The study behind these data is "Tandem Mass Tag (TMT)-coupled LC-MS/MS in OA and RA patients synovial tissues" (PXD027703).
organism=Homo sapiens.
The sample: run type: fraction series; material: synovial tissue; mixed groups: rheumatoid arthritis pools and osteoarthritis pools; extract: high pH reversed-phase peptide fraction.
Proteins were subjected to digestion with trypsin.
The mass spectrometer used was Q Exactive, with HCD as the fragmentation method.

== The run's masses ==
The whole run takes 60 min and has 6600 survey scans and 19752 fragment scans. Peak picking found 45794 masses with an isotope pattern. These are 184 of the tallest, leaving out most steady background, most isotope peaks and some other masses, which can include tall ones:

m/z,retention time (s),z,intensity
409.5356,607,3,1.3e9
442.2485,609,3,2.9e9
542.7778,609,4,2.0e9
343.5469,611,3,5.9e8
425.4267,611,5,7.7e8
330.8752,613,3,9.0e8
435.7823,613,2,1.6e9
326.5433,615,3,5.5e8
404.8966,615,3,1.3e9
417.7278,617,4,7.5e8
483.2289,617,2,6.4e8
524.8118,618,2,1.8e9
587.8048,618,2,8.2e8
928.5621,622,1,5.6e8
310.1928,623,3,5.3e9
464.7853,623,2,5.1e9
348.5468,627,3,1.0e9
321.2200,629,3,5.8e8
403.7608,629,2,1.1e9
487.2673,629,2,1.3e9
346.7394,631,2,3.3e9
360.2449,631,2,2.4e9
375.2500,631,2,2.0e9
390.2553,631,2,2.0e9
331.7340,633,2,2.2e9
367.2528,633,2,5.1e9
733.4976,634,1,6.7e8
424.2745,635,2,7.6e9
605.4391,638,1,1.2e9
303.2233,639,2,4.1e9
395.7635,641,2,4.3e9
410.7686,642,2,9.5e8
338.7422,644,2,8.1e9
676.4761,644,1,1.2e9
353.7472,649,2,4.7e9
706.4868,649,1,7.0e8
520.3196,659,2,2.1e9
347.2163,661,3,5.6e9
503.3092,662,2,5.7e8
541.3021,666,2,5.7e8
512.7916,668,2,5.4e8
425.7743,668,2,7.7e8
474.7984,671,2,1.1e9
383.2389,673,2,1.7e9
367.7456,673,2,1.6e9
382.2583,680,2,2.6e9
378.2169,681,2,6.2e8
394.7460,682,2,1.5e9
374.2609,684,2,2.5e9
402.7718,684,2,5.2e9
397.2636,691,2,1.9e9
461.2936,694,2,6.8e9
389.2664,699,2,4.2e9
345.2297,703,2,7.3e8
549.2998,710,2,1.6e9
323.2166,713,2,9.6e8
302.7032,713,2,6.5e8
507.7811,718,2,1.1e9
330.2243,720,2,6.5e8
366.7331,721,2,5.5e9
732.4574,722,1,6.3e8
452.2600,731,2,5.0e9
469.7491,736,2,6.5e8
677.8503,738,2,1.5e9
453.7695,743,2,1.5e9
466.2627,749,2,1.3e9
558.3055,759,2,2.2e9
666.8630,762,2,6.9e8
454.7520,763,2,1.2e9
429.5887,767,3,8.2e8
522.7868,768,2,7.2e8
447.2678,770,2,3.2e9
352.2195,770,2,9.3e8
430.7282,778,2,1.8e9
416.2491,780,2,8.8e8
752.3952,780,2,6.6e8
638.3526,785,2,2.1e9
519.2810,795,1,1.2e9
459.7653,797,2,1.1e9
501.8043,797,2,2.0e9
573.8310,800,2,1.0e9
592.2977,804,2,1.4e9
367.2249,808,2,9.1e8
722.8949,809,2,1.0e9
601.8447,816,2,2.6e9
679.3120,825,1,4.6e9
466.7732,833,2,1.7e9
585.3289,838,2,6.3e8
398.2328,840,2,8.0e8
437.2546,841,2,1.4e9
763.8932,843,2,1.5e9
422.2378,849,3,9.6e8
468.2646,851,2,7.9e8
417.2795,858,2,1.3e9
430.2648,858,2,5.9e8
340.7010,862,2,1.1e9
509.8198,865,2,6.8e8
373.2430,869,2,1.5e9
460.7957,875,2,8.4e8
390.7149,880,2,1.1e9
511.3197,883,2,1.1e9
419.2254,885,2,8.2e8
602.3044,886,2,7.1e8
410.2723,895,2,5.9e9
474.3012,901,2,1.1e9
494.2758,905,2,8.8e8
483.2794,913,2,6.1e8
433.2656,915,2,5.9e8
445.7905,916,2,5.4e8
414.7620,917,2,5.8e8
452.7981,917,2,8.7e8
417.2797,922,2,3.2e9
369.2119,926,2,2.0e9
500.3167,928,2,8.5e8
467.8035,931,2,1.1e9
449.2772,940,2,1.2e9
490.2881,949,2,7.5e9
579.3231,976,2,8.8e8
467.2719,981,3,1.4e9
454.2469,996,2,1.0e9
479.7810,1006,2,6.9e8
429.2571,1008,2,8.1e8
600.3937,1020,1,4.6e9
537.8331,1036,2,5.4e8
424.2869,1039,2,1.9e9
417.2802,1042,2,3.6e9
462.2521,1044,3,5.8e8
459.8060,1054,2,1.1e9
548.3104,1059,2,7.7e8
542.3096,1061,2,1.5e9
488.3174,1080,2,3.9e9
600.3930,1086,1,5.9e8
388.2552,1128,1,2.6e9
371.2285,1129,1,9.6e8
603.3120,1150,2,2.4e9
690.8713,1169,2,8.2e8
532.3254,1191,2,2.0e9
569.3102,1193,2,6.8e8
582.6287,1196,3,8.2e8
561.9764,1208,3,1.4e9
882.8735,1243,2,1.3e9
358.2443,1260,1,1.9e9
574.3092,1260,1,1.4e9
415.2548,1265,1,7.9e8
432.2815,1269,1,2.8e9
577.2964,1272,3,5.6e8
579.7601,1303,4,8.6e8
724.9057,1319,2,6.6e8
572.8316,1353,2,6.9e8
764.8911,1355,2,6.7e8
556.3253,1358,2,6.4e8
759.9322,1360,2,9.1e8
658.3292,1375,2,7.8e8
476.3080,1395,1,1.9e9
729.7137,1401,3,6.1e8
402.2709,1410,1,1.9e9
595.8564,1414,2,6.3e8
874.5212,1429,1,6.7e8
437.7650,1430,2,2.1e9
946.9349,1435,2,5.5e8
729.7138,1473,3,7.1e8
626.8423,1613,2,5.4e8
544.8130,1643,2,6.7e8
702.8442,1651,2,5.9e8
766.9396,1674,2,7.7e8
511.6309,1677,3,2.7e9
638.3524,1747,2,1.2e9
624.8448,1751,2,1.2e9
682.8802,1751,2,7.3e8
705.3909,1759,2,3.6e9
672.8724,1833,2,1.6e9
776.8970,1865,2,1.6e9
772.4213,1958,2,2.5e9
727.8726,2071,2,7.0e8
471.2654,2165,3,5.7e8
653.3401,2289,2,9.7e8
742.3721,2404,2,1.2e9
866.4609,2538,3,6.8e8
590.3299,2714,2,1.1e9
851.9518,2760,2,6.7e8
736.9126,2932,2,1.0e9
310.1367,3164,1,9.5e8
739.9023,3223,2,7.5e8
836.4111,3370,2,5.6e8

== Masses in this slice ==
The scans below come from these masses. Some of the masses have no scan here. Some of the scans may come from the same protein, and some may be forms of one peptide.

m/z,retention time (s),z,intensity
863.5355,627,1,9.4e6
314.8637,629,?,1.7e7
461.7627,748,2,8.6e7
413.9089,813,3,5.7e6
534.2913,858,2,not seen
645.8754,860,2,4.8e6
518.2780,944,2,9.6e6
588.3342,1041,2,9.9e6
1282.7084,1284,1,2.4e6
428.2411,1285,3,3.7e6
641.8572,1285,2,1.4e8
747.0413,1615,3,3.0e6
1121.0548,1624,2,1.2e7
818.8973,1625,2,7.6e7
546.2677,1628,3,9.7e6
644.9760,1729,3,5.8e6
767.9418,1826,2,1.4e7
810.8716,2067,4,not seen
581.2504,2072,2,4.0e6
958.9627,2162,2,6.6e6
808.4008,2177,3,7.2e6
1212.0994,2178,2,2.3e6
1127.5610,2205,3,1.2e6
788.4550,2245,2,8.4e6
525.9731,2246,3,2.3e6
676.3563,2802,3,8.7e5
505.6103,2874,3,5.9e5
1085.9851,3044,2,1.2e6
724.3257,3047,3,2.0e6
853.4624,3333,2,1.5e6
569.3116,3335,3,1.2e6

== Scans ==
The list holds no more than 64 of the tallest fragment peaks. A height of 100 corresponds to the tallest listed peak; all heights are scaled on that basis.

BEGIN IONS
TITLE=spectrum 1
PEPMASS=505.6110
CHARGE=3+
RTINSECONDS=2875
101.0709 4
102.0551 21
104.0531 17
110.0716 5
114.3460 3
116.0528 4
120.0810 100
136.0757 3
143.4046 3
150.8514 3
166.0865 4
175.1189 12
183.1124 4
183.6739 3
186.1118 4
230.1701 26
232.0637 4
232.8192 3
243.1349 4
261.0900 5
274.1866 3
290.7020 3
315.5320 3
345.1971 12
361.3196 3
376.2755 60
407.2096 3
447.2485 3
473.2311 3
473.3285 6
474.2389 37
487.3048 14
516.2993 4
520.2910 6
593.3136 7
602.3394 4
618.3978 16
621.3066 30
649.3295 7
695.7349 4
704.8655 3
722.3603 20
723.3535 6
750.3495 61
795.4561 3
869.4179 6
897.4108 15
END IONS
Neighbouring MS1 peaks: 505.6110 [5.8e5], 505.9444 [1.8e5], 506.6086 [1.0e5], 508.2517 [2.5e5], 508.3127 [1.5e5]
Matched peaks: 376.2755 = y1; 618.3978 = y3; 345.1971 = b1; 474.2389 = b2; 621.3066 = b3; 750.3495 = b4; 897.4108 = b5; 487.3048 = y2-H2O; 593.3136 = a3; 869.4179 = a5; 243.1349 = internal LE; 102.0551 = imm. E; 120.0810 = imm. F; 230.1701 = whole tag
Possible peptides:
#1 (+229.16)-DEFEFLEK(+229.16)	confident, 98%

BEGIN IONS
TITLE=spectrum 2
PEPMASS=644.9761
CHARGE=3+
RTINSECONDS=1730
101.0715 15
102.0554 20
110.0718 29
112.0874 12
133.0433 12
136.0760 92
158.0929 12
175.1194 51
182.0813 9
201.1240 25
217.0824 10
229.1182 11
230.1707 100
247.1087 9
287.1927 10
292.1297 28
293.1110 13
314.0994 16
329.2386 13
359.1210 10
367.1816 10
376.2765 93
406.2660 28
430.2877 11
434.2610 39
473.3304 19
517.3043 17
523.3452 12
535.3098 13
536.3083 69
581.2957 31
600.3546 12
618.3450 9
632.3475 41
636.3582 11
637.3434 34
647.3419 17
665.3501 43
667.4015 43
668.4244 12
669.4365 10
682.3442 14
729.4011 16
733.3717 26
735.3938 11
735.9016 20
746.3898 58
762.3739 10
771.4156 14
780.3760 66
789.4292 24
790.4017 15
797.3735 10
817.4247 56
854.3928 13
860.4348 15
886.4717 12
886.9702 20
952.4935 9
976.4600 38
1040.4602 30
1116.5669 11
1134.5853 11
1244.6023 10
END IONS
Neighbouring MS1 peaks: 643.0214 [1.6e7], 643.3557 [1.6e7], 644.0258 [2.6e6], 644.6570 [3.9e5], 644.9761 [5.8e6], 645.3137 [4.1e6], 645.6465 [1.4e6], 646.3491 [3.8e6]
Matched peaks: 376.2765 = y1; 536.3083 = y2; 665.3501 = y3; 780.3760 = y4; 287.1927 = b1; 434.2610 = b2; 581.2957 = b3; 682.3442 = b4; 797.3735 = b5; 854.3928 = b6; 1040.4602 = b8; 647.3419 = y3-H2O; 762.3739 = y4-H2O; 618.3450 = b4-CH4SO; 733.3717 = b5-CH4SO; 976.4600 = b8-CH4SO; 406.2660 = a2; 359.1210 = internal N(+0.98)GAD; 102.0554 = imm. E; 133.0433 = imm. C(cam); 230.1707 = whole tag
Possible peptides:
#1 (+229.16)-GFM(+15.99)TN(+0.98)GADIDEC(+57.02)K(+229.16)	confident, 99%

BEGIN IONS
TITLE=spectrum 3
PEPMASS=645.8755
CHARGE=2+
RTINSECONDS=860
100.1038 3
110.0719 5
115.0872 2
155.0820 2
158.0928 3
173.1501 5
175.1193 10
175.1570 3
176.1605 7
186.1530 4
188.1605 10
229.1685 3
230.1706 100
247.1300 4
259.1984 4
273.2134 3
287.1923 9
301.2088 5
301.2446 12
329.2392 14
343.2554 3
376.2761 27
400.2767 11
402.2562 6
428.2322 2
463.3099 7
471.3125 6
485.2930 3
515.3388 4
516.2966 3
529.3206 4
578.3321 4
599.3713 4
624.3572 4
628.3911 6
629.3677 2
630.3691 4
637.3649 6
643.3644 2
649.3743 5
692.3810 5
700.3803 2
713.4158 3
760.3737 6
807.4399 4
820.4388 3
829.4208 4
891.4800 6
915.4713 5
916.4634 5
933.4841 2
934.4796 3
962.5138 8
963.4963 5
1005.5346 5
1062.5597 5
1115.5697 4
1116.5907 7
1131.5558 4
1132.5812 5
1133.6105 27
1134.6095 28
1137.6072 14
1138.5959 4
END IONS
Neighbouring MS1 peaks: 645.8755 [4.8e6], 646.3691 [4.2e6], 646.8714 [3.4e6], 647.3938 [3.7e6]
Matched peaks: 376.2761 = y1; 578.3321 = y3; 692.3810 = y4; 820.4388 = y5; 891.4800 = y6; 962.5138 = y7; 329.2392 = b1; 400.2767 = b2; 471.3125 = b3; 599.3713 = b4; 713.4158 = b5; 915.4713 = b7; 301.2446 = a1; 637.3649 = precursor-NH3 2+; 230.1706 = whole tag
Possible peptides:
#1 (+229.16)-VAAQNSDK(+229.16)	confident, 99%

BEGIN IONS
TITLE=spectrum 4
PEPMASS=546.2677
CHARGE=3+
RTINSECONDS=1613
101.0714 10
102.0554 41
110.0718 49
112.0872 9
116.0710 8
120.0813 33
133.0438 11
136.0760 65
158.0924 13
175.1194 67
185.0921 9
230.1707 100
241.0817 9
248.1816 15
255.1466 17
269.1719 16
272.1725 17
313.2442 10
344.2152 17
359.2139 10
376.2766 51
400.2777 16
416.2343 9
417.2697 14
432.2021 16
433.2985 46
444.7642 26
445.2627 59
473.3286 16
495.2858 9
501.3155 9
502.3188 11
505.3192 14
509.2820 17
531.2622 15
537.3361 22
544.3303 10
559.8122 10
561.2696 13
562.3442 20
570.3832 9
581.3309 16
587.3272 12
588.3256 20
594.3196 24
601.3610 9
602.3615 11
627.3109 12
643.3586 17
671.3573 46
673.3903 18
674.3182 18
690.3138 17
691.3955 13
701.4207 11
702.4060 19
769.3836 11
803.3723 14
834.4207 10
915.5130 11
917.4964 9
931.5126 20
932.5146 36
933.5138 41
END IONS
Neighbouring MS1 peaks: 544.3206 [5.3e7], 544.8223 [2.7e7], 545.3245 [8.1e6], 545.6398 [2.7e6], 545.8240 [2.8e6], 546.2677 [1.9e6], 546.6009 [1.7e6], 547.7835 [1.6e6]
Matched peaks: 175.1194 = y1; 272.1725 = y2; 432.2021 = y3; 803.3723 = y6; 344.2152 = b1; 445.2627 = b2; 671.3573 = b4; 834.4207 = b5; 158.0924 = y1-NH3; 255.1466 = y2-NH3; 417.2697 = a2; 643.3586 = a4; 102.0554 = imm. E; 112.0872 = imm. R-NH3; 133.0438 = imm. C(cam); 136.0760 = imm. Y; 230.1707 = whole tag
Possible peptides:
#1 (+229.16)-NTPEYEELC(+57.02)PR	confident, 99%

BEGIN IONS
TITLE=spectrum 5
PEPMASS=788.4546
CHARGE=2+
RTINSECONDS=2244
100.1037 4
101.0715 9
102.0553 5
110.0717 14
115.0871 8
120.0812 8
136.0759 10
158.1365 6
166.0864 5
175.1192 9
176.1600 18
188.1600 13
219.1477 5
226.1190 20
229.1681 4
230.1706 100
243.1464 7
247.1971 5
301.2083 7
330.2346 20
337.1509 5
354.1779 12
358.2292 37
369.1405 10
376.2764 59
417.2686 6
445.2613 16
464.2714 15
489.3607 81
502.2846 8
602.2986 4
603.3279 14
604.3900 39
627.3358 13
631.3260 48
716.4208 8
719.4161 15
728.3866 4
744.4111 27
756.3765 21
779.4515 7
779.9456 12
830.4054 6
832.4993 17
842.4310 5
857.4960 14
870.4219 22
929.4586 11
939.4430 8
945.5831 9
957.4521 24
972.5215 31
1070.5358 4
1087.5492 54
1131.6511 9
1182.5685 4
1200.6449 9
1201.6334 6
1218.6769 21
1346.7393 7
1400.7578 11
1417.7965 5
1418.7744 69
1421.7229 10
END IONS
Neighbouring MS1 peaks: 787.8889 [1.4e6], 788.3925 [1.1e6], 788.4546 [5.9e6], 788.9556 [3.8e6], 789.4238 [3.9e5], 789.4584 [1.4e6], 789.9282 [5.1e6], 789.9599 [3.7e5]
Matched peaks: 376.2764 = y1; 489.3607 = y2; 604.3900 = y3; 719.4161 = y4; 832.4993 = y5; 945.5831 = y6; 1131.6511 = y8; 1218.6769 = y9; 358.2292 = b1; 445.2613 = b2; 502.2846 = b3; 631.3260 = b4; 744.4111 = b5; 857.4960 = b6; 972.5215 = b7; 1087.5492 = b8; 330.2346 = a1; 417.2686 = a2; 603.3279 = a4; 779.4515 = precursor-H2O 2+; 779.9456 = precursor-NH3 2+; 101.0715 = imm. Q; 102.0553 = imm. E; 230.1706 = whole tag
Possible peptides:
#1 (+229.16)-QSGEILDDIK(+229.16)	confident, 99%

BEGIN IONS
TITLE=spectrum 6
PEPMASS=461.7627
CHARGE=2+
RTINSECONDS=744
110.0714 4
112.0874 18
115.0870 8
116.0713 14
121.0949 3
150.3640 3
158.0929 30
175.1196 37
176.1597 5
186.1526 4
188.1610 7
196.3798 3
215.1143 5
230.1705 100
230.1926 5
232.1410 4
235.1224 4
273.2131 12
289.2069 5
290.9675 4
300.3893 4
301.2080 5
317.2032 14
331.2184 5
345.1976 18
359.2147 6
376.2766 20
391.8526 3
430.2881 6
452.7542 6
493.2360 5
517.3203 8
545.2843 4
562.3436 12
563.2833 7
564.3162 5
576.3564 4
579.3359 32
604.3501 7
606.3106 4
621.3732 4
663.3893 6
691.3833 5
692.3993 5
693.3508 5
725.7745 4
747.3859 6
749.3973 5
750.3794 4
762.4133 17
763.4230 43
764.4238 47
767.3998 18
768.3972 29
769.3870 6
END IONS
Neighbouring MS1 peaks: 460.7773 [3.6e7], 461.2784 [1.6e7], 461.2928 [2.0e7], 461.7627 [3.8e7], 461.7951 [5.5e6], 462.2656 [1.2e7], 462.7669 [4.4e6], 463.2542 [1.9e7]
Matched peaks: 175.1196 = y1; 232.1410 = y2; 493.2360 = y5; 317.2032 = b1; 430.2881 = b2; 517.3203 = b3; 604.3501 = b4; 691.3833 = b5; 158.0929 = y1-NH3; 215.1143 = y2-NH3; 289.2069 = a1; 576.3564 = a4; 663.3893 = a5; 452.7542 = precursor-H2O 2+; 112.0874 = imm. R-NH3; 230.1705 = whole tag
Possible peptides:
#1 (+229.16)-SLSSSGR	confident, 98%

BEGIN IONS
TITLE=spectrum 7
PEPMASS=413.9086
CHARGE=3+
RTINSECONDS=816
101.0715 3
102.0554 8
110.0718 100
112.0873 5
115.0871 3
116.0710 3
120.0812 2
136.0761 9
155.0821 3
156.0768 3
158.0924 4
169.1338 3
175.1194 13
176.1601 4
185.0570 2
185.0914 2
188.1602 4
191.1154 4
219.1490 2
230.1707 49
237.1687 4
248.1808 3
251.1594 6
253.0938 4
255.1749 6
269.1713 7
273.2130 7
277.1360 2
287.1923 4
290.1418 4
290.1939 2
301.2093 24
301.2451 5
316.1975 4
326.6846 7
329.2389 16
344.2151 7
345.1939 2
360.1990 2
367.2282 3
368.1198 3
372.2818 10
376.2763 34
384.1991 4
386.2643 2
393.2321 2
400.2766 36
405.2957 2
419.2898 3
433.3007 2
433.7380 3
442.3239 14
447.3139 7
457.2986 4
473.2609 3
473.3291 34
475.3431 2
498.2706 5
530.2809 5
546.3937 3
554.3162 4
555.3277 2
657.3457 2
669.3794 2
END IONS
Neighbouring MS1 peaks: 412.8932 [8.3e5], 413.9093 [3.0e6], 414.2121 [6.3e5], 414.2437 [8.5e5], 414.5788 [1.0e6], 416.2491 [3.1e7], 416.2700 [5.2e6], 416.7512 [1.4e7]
Matched peaks: 376.2763 = y1; 473.3291 = y2; 237.1687 = y2 2+; 301.2093 = b1; 400.2766 = b2; 269.1713 = b3 2+; 326.6846 = b4 2+; 384.1991 = b5 2+; 273.2130 = a1; 372.2818 = a2; 253.0938 = internal HD; 368.1198 = internal HDD; 110.0718 = imm. H; 230.1707 = whole tag
Possible peptides:
#1 (+229.16)-AVHDDPK(+229.16)	confident, 98%

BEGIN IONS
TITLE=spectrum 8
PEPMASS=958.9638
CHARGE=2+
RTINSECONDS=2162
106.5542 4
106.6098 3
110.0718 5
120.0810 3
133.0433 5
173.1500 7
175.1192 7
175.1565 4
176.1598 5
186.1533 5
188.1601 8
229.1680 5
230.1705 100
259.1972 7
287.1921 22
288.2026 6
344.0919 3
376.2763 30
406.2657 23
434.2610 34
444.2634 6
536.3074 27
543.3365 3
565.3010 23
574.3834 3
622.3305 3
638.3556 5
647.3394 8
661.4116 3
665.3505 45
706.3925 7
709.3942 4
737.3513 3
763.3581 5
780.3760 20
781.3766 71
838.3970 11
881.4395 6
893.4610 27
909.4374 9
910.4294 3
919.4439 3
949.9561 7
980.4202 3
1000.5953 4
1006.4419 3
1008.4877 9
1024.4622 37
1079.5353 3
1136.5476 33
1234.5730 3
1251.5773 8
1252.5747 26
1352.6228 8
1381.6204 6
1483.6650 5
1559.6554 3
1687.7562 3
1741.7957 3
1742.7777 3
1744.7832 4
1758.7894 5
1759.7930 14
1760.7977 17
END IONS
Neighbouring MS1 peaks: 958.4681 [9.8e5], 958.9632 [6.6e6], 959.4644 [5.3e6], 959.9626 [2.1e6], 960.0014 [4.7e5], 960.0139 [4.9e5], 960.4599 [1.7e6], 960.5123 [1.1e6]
Against scan 2, this peptide measures about 15.99 Da lighter. The peaks in common include that scan's b1, b2, y1, y2, y3 and y4. Shifted by that mass: scan 2's b3 to 565.3010, b5 to 781.3766, b6 to 838.3970, b8 to 1024.4622.
Matched peaks: 376.2763 = y1; 536.3074 = y2; 665.3505 = y3; 780.3760 = y4; 893.4610 = y5; 1008.4877 = y6; 1079.5353 = y7; 1136.5476 = y8; 1251.5773 = y9; 1352.6228 = y10; 1483.6650 = y11; 287.1921 = b1; 434.2610 = b2; 565.3010 = b3; 781.3766 = b5; 838.3970 = b6; 909.4374 = b7; 1024.4622 = b8; 1252.5747 = b10; 1381.6204 = b11; 647.3394 = y3-H2O; 1234.5730 = b10-H2O; 259.1972 = a1; 406.2657 = a2; 881.4395 = a7; 949.9561 = precursor-H2O 2+; 120.0810 = imm. F; 133.0433 = imm. C(cam); 230.1705 = whole tag
Possible peptides:
#1 (+229.16)-GFMTN(+0.98)GADIDEC(+57.02)K(+229.16)	confident, 99%

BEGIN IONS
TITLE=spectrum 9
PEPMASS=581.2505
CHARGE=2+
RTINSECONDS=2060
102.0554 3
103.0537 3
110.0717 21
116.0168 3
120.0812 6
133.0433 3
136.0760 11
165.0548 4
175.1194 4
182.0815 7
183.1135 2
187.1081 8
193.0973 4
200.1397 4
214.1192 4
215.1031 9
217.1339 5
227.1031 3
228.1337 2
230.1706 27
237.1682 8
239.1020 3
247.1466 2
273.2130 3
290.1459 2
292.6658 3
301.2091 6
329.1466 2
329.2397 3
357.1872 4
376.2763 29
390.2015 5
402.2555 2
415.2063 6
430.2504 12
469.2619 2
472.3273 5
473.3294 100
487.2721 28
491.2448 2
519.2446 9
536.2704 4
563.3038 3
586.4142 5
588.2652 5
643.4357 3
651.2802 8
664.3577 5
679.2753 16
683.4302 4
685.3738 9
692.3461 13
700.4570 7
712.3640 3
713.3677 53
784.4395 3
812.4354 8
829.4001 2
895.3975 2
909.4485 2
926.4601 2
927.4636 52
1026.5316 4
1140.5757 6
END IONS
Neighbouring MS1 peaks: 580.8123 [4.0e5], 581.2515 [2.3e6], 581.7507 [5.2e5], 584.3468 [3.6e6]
Matched peaks: 182.0815 = y1; 239.1020 = y2; 390.2015 = b1; 519.2446 = b2; 679.2753 = b3; 491.2448 = a2; 651.2802 = a3; 102.0554 = imm. E; 120.0812 = imm. F; 133.0433 = imm. C(cam); 136.0760 = imm. Y; 230.1706 = whole tag
Possible peptides:
#1 (+229.16)-C(+57.02)EC(+57.02)PFGY	unlikely, 25%
#2 other	likely, 75%

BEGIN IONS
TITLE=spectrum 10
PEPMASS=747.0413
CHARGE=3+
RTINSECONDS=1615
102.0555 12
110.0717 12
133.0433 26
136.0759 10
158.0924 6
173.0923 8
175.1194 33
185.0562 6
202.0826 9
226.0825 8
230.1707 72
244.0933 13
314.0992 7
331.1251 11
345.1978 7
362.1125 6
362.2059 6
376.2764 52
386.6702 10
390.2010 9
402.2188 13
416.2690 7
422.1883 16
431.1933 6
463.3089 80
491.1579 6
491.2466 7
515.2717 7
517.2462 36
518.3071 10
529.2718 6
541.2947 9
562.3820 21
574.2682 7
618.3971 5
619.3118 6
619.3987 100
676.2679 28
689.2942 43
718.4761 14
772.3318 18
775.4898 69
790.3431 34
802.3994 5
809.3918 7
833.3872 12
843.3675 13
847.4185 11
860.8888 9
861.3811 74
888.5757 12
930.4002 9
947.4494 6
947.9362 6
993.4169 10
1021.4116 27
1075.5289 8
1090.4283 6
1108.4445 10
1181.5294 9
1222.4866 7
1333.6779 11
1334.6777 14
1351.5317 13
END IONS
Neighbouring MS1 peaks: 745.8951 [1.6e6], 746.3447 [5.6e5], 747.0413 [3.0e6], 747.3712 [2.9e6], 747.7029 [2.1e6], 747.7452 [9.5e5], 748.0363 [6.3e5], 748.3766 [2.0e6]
Matched peaks: 376.2764 = y1; 463.3089 = y2; 562.3820 = y3; 619.3987 = y4; 775.4898 = y6; 888.5757 = y7; 402.2188 = b2; 517.2462 = b3; 574.2682 = b4; 689.2942 = b5; 790.3431 = b6; 861.3811 = b7; 1021.4116 = b8; 1108.4445 = b9; 1222.4866 = b10; 1351.5317 = b11; 772.3318 = b6-H2O; 843.3675 = b7-H2O; 1090.4283 = b9-H2O; 833.3872 = a7; 993.4169 = a8; 173.0923 = internal TA; 202.0826 = internal SN; 226.0825 = internal NE-H2O; 244.0933 = internal NE; 331.1251 = internal SNE; 362.1125 = internal C(+57.02)SN; 491.1579 = internal C(+57.02)SNE; 102.0555 = imm. E; 133.0433 = imm. C(cam); 230.1707 = whole tag
Possible peptides:
#1 (+229.16)-GDN(+0.98)GDTAC(+57.02)SNEIGVGVSK(+229.16)	confident, 99%

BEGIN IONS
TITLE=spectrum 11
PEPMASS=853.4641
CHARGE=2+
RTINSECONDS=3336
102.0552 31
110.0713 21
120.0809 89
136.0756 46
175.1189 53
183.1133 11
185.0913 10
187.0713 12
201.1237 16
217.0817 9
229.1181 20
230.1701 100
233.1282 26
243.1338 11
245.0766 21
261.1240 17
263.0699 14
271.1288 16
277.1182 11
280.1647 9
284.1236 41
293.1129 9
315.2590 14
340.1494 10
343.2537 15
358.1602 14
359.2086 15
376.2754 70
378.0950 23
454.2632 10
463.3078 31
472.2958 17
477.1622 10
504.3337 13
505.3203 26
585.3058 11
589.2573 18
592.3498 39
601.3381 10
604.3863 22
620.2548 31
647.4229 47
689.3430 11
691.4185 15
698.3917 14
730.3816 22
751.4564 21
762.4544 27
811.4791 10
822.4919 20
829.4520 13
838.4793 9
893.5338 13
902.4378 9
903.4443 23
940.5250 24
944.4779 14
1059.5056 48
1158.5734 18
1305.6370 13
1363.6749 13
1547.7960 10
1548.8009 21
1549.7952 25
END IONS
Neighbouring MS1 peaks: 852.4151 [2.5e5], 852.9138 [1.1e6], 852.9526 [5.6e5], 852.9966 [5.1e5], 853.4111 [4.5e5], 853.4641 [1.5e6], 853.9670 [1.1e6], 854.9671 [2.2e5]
Matched peaks: 175.1189 = y1; 647.4229 = y5; 762.4544 = y6; 1363.6749 = y11; 343.2537 = b1; 472.2958 = b2; 601.3381 = b3; 730.3816 = b4; 829.4520 = b5; 944.4779 = b6; 1059.5056 = b7; 1158.5734 = b8; 1305.6370 = b9; 315.2590 = a1; 340.1494 = internal EEV-H2O; 358.1602 = internal EEV; 102.0552 = imm. E; 120.0809 = imm. F; 230.1701 = whole tag
Possible peptides:
#1 (+229.16)-LEEEVDDVFLIR	confident, 99%

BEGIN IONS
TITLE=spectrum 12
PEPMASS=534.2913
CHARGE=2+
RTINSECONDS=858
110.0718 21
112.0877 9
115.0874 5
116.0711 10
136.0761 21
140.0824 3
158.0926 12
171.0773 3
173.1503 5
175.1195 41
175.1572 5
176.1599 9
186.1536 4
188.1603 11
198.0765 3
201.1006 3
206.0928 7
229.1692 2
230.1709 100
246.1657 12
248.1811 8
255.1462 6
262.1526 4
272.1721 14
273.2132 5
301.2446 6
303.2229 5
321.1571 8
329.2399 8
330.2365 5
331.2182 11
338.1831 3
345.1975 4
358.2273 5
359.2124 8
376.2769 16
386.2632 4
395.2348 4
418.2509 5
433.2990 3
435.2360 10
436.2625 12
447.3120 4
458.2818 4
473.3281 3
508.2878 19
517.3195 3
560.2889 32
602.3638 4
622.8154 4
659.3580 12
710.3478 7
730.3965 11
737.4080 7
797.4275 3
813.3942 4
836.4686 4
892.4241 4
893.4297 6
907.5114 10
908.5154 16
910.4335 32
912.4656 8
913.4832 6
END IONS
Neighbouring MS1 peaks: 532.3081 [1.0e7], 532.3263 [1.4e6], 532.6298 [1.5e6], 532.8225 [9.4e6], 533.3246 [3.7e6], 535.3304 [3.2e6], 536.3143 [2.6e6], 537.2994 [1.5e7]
Matched peaks: 175.1195 = y1; 338.1831 = y2; 508.2878 = y4; 710.3478 = y6; 358.2273 = b1; 560.2889 = b3; 659.3580 = b4; 730.3965 = b5; 158.0926 = y1-NH3; 321.1571 = y2-NH3; 330.2365 = a1; 112.0877 = imm. R-NH3; 136.0761 = imm. Y; 230.1709 = whole tag
Possible peptides:
#1 (+229.16)-QSDVAYR	confident, 98%

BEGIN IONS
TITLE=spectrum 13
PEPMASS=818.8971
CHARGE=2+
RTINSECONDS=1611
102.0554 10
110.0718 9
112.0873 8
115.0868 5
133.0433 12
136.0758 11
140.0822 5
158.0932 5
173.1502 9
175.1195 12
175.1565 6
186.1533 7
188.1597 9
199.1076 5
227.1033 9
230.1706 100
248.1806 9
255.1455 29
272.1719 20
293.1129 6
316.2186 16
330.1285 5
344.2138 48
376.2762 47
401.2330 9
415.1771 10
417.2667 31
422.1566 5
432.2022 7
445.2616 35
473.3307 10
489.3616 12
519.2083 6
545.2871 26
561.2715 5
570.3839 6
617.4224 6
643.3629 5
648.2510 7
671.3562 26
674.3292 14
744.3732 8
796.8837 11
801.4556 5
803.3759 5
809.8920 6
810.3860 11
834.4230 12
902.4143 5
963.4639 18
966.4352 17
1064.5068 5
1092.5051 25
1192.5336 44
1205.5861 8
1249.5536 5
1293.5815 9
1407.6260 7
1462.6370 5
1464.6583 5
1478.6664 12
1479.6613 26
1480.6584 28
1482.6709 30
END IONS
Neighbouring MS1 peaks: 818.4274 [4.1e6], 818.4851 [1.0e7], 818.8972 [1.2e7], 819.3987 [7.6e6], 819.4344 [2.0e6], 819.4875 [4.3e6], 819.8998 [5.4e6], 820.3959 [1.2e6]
The same neutral mass as scan 4, at another charge and at about the same time. The peaks in common include scan 4's b1, b2, b4, b5, y1, y2, y3 and y6.
Matched peaks: 175.1195 = y1; 272.1719 = y2; 432.2022 = y3; 545.2871 = y4; 674.3292 = y5; 803.3759 = y6; 966.4352 = y7; 1192.5336 = y9; 1293.5815 = y10; 344.2138 = b1; 445.2616 = b2; 671.3562 = b4; 834.4230 = b5; 963.4639 = b6; 1092.5051 = b7; 1205.5861 = b8; 158.0932 = y1-NH3; 255.1455 = y2-NH3; 415.1771 = y3-NH3; 316.2186 = a1; 417.2667 = a2; 643.3629 = a4; 1064.5068 = a7; 809.8920 = precursor-H2O 2+; 810.3860 = precursor-NH3 2+; 199.1076 = internal TP; 227.1033 = internal PE; 293.1129 = internal EY; 422.1566 = internal EYE; 519.2083 = internal PEYE; 648.2510 = internal PEYEE; 102.0554 = imm. E; 112.0873 = imm. R-NH3; 133.0433 = imm. C(cam); 136.0758 = imm. Y; 230.1706 = whole tag
Possible peptides:
#1 (+229.16)-NTPEYEELC(+57.02)PR	confident, 99%

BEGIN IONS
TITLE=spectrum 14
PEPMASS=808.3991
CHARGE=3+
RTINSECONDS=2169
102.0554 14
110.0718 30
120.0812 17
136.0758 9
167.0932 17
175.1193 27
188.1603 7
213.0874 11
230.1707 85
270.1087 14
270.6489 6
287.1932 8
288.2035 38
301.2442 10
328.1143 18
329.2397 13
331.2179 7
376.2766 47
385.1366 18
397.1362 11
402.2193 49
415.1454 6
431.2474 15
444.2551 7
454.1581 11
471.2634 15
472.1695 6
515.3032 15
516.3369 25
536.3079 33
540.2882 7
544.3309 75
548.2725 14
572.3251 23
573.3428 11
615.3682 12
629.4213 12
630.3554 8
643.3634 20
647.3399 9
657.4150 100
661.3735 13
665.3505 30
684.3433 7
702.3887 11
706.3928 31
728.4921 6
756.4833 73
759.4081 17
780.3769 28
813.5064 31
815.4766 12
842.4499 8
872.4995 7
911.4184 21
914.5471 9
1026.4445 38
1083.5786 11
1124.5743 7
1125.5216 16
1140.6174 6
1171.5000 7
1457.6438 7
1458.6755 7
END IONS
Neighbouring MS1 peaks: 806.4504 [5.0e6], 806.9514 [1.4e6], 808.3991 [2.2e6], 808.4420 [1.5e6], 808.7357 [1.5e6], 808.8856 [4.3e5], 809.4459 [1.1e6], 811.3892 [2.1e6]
Matched peaks: 376.2766 = y1; 536.3079 = y2; 665.3505 = y3; 780.3769 = y4; 911.4184 = y5; 1026.4445 = y6; 1125.5216 = y7; 287.1932 = b1; 431.2474 = b3; 544.3309 = b4; 657.4150 = b5; 756.4833 = b6; 813.5064 = b7; 1140.6174 = b10; 647.3399 = y3-H2O; 516.3369 = a4; 629.4213 = a5; 728.4921 = a6; 213.0874 = internal PD; 270.1087 = internal GPD; 328.1143 = internal PDD; 385.1366 = internal GPDD; 415.1454 = internal PDDS; 102.0554 = imm. E; 230.1707 = whole tag
Possible peptides:
#1 (+229.16)-GSGIIVGPDDSAVDMDEC(+57.02)K(+229.16)	confident, 99%

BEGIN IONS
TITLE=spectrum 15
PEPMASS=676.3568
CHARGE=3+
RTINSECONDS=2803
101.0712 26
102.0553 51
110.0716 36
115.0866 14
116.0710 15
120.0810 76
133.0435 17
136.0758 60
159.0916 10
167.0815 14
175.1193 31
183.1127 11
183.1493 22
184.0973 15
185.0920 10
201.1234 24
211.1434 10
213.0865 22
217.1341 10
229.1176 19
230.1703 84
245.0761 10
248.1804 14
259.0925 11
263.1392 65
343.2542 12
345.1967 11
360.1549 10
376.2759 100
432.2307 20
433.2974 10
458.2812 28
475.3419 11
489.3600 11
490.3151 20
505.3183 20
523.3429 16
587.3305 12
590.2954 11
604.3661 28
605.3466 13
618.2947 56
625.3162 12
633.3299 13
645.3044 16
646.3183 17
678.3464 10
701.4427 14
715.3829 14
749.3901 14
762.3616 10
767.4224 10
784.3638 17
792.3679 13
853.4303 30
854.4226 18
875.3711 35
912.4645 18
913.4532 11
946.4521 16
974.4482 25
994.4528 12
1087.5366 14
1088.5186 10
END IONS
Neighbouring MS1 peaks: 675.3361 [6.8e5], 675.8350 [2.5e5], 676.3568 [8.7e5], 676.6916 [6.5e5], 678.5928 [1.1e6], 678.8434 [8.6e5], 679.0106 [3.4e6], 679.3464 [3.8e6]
Matched peaks: no assignments
Possible peptides: none found

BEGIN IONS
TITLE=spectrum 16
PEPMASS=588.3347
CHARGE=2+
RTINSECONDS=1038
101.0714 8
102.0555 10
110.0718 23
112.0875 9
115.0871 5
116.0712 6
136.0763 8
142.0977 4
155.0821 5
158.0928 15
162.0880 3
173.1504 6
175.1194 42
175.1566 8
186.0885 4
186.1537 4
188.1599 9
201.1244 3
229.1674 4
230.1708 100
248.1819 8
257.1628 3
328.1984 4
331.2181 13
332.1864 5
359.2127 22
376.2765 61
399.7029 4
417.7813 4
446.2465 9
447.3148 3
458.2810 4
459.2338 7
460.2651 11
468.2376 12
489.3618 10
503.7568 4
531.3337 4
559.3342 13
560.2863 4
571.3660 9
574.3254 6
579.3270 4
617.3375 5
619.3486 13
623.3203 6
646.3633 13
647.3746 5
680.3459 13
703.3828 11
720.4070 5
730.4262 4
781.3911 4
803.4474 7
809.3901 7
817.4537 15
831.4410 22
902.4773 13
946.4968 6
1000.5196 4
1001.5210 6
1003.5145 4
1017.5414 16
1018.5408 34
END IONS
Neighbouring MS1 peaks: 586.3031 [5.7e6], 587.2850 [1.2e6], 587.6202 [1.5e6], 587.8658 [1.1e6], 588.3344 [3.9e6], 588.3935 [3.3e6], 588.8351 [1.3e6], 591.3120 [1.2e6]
Matched peaks: 175.1194 = y1; 617.3375 = y6; 730.4262 = y7; 817.4537 = y8; 359.2127 = b1; 446.2465 = b2; 559.3342 = b3; 646.3633 = b4; 703.3828 = b5; 831.4410 = b6; 902.4773 = b7; 158.0928 = y1-NH3; 257.1628 = y2-NH3; 328.1984 = y3-NH3; 331.2181 = a1; 531.3337 = a3; 803.4474 = a6; 579.3270 = precursor-H2O 2+; 101.0714 = imm. Q; 102.0555 = imm. E; 112.0875 = imm. R-NH3; 230.1708 = whole tag
Possible peptides:
#1 (+229.16)-ESLSGQAVR	confident, 99%

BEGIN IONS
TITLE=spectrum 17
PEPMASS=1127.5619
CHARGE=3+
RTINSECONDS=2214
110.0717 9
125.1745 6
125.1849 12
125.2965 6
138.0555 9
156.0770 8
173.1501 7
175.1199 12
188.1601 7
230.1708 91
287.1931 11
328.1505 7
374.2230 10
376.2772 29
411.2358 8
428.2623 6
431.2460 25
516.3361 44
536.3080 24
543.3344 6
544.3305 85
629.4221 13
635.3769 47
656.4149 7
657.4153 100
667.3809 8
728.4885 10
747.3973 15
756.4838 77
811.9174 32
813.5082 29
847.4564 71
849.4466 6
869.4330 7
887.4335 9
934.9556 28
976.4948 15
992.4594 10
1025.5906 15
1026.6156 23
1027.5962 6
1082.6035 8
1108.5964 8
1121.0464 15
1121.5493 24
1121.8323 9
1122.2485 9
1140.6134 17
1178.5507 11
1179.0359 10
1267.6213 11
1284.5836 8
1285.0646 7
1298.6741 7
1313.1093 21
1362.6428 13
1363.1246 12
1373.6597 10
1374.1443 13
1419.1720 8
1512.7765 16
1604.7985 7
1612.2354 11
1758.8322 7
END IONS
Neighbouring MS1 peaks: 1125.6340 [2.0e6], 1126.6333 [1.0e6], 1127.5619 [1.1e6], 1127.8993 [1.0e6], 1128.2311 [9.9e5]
Against scan 14, this peptide measures about 957.49 Da heavier. The peaks in common include that scan's b3, b4, b5, b6, b7, b10, y1 and y2.
Matched peaks: 376.2772 = y1; 536.3080 = y2; 635.3769 = y3; 847.4564 = y5; 976.4948 = y6; 667.3809 = y7 2+; 747.3973 = y8 2+; 811.9174 = y9 2+; 869.4330 = y10 2+; 934.9556 = y11 2+; 992.4594 = y12 2+; 1121.0464 = y15 2+; 1178.5507 = y16 2+; 1284.5836 = y18 2+; 1313.1093 = y19 2+; 1362.6428 = y20 2+; 1419.1720 = y21 2+; 287.1931 = b1; 374.2230 = b2; 431.2460 = b3; 544.3305 = b4; 657.4153 = b5; 756.4838 = b6; 813.5082 = b7; 1025.5906 = b9; 1140.6134 = b10; 1298.6741 = b12; 1512.7765 = b14; 1758.8322 = b16; 1267.6213 = b20 2+; 1373.6597 = b22 2+; 1604.7985 = y9-H2O; 516.3361 = a4; 629.4221 = a5; 728.4885 = a6; 1121.5493 = precursor-H2O 3+; 230.1708 = whole tag
Possible peptides:
#1 (+229.16)-GSGIIVGPDDSAVDMDEC(+57.02)K(+229.16)EPDVC(+57.02)K(+229.16)	confident, 99%

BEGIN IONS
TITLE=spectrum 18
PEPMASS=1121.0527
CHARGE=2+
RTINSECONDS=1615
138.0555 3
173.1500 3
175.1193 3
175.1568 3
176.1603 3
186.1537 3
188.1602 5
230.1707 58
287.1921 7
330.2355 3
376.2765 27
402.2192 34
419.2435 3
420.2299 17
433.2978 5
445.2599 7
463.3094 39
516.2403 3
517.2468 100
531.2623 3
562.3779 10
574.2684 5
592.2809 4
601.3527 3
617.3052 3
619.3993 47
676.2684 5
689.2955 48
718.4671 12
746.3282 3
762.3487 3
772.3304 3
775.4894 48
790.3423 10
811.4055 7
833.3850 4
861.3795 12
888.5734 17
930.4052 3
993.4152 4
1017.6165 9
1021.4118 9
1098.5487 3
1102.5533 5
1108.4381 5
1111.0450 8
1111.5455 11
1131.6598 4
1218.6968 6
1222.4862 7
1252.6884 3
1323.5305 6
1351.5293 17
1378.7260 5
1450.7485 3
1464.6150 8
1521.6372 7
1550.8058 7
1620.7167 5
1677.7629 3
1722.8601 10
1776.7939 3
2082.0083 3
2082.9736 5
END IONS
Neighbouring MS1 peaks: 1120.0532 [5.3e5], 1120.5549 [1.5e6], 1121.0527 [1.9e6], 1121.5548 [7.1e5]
Matched peaks: 376.2765 = y1; 463.3094 = y2; 562.3779 = y3; 619.3993 = y4; 718.4671 = y5; 775.4894 = y6; 888.5734 = y7; 1017.6165 = y8; 1131.6598 = y9; 1218.6968 = y10; 1378.7260 = y11; 1550.8058 = y13; 1722.8601 = y15; 287.1921 = b1; 402.2192 = b2; 517.2468 = b3; 574.2684 = b4; 689.2955 = b5; 790.3423 = b6; 861.3795 = b7; 1021.4118 = b8; 1108.4381 = b9; 1222.4862 = b10; 1351.5293 = b11; 1464.6150 = b12; 1521.6372 = b13; 1620.7167 = b14; 1776.7939 = b16; 772.3304 = b6-H2O; 762.3487 = a6; 833.3850 = a7; 993.4152 = a8; 1323.5305 = a11; 1111.0450 = precursor-H2O 2+; 1111.5455 = precursor-NH3 2+; 230.1707 = whole tag
Possible peptides:
#1 (+229.16)-GDN(+0.98)GDTAC(+57.02)SNEIGVGVSK(+229.16) picked at isotope +2	probable, 90%

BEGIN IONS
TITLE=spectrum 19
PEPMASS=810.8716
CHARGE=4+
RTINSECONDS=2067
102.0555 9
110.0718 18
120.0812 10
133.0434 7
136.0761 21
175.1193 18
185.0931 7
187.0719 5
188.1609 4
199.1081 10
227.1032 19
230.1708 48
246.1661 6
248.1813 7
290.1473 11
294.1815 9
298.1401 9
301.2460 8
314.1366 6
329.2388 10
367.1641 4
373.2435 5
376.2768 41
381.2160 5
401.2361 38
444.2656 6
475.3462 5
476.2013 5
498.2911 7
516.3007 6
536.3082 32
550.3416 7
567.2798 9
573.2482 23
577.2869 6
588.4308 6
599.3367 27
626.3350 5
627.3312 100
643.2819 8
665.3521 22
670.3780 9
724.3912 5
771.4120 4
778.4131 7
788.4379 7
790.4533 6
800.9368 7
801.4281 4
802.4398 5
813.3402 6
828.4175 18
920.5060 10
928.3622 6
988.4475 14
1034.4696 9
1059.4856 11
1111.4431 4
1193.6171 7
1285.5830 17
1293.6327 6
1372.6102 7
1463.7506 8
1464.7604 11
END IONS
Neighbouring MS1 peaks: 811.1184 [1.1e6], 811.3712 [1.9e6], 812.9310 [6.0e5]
Matched peaks: 376.2768 = y1; 536.3082 = y2; 665.3521 = y3; 828.4175 = y4; 988.4475 = y5; 1059.4856 = y6; 1285.5830 = y8; 1372.6102 = y9; 401.2361 = b2; 498.2911 = b3; 627.3312 = b4; 724.3912 = b5; 920.5060 = b7; 1193.6171 = b10; 373.2435 = a2; 599.3367 = a4; 185.0931 = internal SP; 187.0719 = internal GE; 199.1081 = internal PE-CO; 227.1032 = internal PE; 294.1815 = internal PPV; 298.1401 = internal PEA; 314.1366 = internal SPE; 381.2160 = internal PPVS; 567.2798 = internal PPVSGE; 102.0555 = imm. E; 133.0434 = imm. C(cam); 136.0761 = imm. Y; 230.1708 = whole tag
Possible peptides:
#1 (+229.16)-GNPEPPVSGEMDDNSLSPEAC(+57.02)YEC(+57.02)K(+229.16)	confident, 99%

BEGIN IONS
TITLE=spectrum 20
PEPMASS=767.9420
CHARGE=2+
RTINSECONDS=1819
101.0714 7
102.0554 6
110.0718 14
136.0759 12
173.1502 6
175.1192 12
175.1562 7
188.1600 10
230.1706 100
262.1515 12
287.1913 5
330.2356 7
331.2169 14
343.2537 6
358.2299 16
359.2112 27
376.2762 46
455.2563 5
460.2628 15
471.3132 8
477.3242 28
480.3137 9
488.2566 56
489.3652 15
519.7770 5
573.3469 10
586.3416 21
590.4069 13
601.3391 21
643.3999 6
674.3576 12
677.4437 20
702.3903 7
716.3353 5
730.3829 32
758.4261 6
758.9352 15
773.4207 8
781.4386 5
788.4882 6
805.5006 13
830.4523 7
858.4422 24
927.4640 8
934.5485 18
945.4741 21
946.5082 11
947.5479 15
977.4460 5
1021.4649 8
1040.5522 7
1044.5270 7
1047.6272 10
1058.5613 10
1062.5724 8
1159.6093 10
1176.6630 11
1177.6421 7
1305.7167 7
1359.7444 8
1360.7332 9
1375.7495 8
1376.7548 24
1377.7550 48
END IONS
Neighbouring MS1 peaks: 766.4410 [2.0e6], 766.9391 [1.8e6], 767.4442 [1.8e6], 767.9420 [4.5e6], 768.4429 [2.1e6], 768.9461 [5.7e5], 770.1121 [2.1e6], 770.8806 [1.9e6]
Matched peaks: 376.2762 = y1; 477.3242 = y2; 590.4069 = y3; 677.4437 = y4; 805.5006 = y5; 934.5485 = y6; 1047.6272 = y7; 1176.6630 = y8; 359.2112 = b1; 488.2566 = b2; 601.3391 = b3; 730.3829 = b4; 858.4422 = b5; 945.4741 = b6; 1058.5613 = b7; 1159.6093 = b8; 927.4640 = b6-H2O; 1040.5522 = b7-H2O; 331.2169 = a1; 460.2628 = a2; 573.3469 = a3; 702.3903 = a4; 830.4523 = a5; 758.9352 = precursor-H2O 2+; 101.0714 = imm. Q; 102.0554 = imm. E; 230.1706 = whole tag
Possible peptides:
#1 (+229.16)-EEIEQSLTK(+229.16)	confident, 99%

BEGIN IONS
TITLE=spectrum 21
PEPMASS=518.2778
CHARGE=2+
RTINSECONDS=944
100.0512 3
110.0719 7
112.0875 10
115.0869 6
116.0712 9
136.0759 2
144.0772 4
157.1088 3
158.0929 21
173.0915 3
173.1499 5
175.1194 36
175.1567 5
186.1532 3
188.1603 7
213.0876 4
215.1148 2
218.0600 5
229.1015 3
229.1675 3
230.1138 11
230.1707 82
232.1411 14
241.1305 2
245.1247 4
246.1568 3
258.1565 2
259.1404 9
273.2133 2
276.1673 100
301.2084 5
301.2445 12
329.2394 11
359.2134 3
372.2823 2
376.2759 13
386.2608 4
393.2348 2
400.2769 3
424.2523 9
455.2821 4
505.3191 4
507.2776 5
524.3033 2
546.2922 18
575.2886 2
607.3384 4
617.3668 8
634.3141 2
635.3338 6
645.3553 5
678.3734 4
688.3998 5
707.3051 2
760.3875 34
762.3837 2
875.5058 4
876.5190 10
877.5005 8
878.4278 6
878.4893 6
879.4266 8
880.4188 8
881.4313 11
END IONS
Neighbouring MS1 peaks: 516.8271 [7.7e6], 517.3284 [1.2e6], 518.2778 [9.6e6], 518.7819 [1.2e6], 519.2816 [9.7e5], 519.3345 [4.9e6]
Matched peaks: 175.1194 = y1; 276.1673 = y2; 329.2394 = b1; 386.2608 = b2; 546.2922 = b3; 645.3553 = b4; 760.3875 = b5; 157.1088 = y1-H2O; 158.0929 = y1-NH3; 258.1565 = y2-H2O; 259.1404 = y2-NH3; 301.2445 = a1; 617.3668 = a4; 218.0600 = internal GC(+57.02); 112.0875 = imm. R-NH3; 230.1707 = whole tag
Possible peptides:
#1 (+229.16)-VGC(+57.02)VDTR	confident, 99%

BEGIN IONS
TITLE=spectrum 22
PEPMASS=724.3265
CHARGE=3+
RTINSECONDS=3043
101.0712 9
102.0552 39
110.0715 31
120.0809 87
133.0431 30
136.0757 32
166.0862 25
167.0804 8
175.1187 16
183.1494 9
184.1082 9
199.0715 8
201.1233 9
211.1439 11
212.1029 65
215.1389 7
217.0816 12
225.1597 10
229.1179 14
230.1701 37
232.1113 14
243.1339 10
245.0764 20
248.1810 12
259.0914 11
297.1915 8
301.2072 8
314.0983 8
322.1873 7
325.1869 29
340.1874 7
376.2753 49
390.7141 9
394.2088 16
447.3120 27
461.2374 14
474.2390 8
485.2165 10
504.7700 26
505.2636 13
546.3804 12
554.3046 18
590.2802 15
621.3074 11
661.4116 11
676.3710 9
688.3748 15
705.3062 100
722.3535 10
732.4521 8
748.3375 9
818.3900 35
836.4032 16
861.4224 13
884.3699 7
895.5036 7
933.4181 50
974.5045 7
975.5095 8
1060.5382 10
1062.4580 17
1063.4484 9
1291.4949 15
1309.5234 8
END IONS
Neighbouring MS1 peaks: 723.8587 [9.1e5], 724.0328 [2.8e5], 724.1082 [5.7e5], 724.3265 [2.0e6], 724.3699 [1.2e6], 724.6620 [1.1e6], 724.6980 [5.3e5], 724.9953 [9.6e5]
Matched peaks: 166.0862 = y1; 301.2072 = b1; 461.2374 = b2; 590.2802 = b3; 705.3062 = b4; 818.3900 = b5; 933.4181 = b6; 1062.4580 = b7; 1309.5234 = b9; 325.1869 = internal LPN; 485.2165 = internal PNIC(+57.02); 102.0552 = imm. E; 120.0809 = imm. F; 133.0431 = imm. C(cam); 230.1701 = whole tag
Possible peptides:
#1 (+229.16)-AC(+57.02)EDIDEC(+57.02)SLPNIC(+57.02)VF	confident, 99%

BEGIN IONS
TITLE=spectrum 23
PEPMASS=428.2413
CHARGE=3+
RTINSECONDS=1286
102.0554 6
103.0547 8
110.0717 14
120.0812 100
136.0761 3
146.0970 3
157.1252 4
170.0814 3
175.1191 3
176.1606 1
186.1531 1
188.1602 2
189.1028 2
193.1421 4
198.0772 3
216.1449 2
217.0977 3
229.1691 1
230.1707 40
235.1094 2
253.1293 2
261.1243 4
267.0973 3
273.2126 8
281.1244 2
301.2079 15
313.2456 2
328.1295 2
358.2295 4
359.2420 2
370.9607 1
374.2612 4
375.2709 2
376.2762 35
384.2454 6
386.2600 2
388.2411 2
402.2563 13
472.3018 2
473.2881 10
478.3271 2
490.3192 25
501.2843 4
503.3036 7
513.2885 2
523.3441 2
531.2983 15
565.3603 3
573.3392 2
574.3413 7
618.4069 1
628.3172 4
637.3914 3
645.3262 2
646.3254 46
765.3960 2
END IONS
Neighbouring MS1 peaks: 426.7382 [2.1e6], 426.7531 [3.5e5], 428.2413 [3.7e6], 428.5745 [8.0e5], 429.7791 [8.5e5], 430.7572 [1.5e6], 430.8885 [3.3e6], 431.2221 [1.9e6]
Matched peaks: 376.2762 = y1; 490.3192 = y2; 637.3914 = y3; 301.2079 = b1; 402.2563 = b2; 531.2983 = b3; 646.3254 = b4; 473.2881 = y2-NH3; 384.2454 = b2-H2O; 513.2885 = b3-H2O; 628.3172 = b4-H2O; 273.2126 = a1; 374.2612 = a2; 503.3036 = a3; 102.0554 = imm. E; 120.0812 = imm. F; 230.1707 = whole tag
Possible peptides:
#1 (+229.16)-ATEDFNK(+229.16)	confident, 99%

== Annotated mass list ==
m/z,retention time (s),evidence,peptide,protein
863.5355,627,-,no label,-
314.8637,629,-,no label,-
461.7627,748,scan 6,(+229.16)-SLSSSGR,FBN1
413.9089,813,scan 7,(+229.16)-AVHDDPK(+229.16),NEB
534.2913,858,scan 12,(+229.16)-QSDVAYR,NEB
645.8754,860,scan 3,(+229.16)-VAAQNSDK(+229.16),NEB
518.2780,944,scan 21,(+229.16)-VGC(+57.02)VDTR,FBN1 (or a close relative)
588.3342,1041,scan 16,(+229.16)-ESLSGQAVR,UQCRFS1 (or a close relative)
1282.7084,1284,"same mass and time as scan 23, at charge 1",(+229.16)-ATEDFNK(+229.16),FBN1
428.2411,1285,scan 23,(+229.16)-ATEDFNK(+229.16),FBN1
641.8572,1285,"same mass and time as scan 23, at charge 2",(+229.16)-ATEDFNK(+229.16),FBN1
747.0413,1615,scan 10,(+229.16)-GDN(+0.98)GDTAC(+57.02)SNEIGVGVSK(+229.16),FBN1
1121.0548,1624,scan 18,(+229.16)-GDN(+0.98)GDTAC(+57.02)SNEIGVGVSK(+229.16) picked at isotope +2,FBN1
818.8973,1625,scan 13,(+229.16)-NTPEYEELC(+57.02)PR,FBN1
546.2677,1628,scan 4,(+229.16)-NTPEYEELC(+57.02)PR,FBN1
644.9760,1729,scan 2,(+229.16)-GFM(+15.99)TN(+0.98)GADIDEC(+57.02)K(+229.16),FBN1
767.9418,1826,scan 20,(+229.16)-EEIEQSLTK(+229.16),TRIM25
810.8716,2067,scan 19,(+229.16)-GNPEPPVSGEMDDNSLSPEAC(+57.02)YEC(+57.02)K(+229.16),FBN1
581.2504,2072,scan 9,(+229.16)-C(+57.02)EC(+57.02)PFGY (only a guess),"FBN1 (or a close relative), if the peptide is right"
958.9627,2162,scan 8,(+229.16)-GFMTN(+0.98)GADIDEC(+57.02)K(+229.16),FBN1
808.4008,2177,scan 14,(+229.16)-GSGIIVGPDDSAVDMDEC(+57.02)K(+229.16),FBN1
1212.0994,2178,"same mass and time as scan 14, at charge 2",(+229.16)-GSGIIVGPDDSAVDMDEC(+57.02)K(+229.16),FBN1
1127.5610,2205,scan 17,(+229.16)-GSGIIVGPDDSAVDMDEC(+57.02)K(+229.16)EPDVC(+57.02)K(+229.16),FBN1
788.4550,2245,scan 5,(+229.16)-QSGEILDDIK(+229.16),NEB
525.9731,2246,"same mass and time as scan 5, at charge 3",(+229.16)-QSGEILDDIK(+229.16),NEB
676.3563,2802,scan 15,no label,-
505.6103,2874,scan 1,(+229.16)-DEFEFLEK(+229.16),TRIM25
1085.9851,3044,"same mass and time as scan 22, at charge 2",(+229.16)-AC(+57.02)EDIDEC(+57.02)SLPNIC(+57.02)VF,FBN1
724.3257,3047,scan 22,(+229.16)-AC(+57.02)EDIDEC(+57.02)SLPNIC(+57.02)VF,FBN1
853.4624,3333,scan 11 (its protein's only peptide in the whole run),(+229.16)-LEEEVDDVFLIR,GRSF1 (rests on one peptide)
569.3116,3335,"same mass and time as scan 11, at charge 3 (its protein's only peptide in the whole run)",(+229.16)-LEEEVDDVFLIR,GRSF1 (rests on one peptide)

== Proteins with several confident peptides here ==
- Scans 1 and 20: 2 peptides of E3 ubiquitin/ISG15 ligase TRIM25 (TRIM25, Q14258). These scans cover residues 293-301 and 303-310 of its 630 residues.
- Scans 2, 4, 6, 8, 10, 13, 14, 17, 18, 19, 21, 22 and 23: 10 peptides of Fibrillin-1 (FBN1, P35555). These scans cover residues 381-387, 1000-1010, 1443-1458, 1524-1530, 1542-1559, 2045-2051, 2114-2138, 2395-2407 and 2695-2719 of its 2871 residues. 1 of the peptides could also come from a close relative. Scan 9 may belong here too.
- Scans 3, 5, 7 and 12: 4 peptides of Nebulin (NEB, P20929). These scans cover residues 696-703, 3539-3545, 5871-5880 and 7422-7428 of its 8525 residues.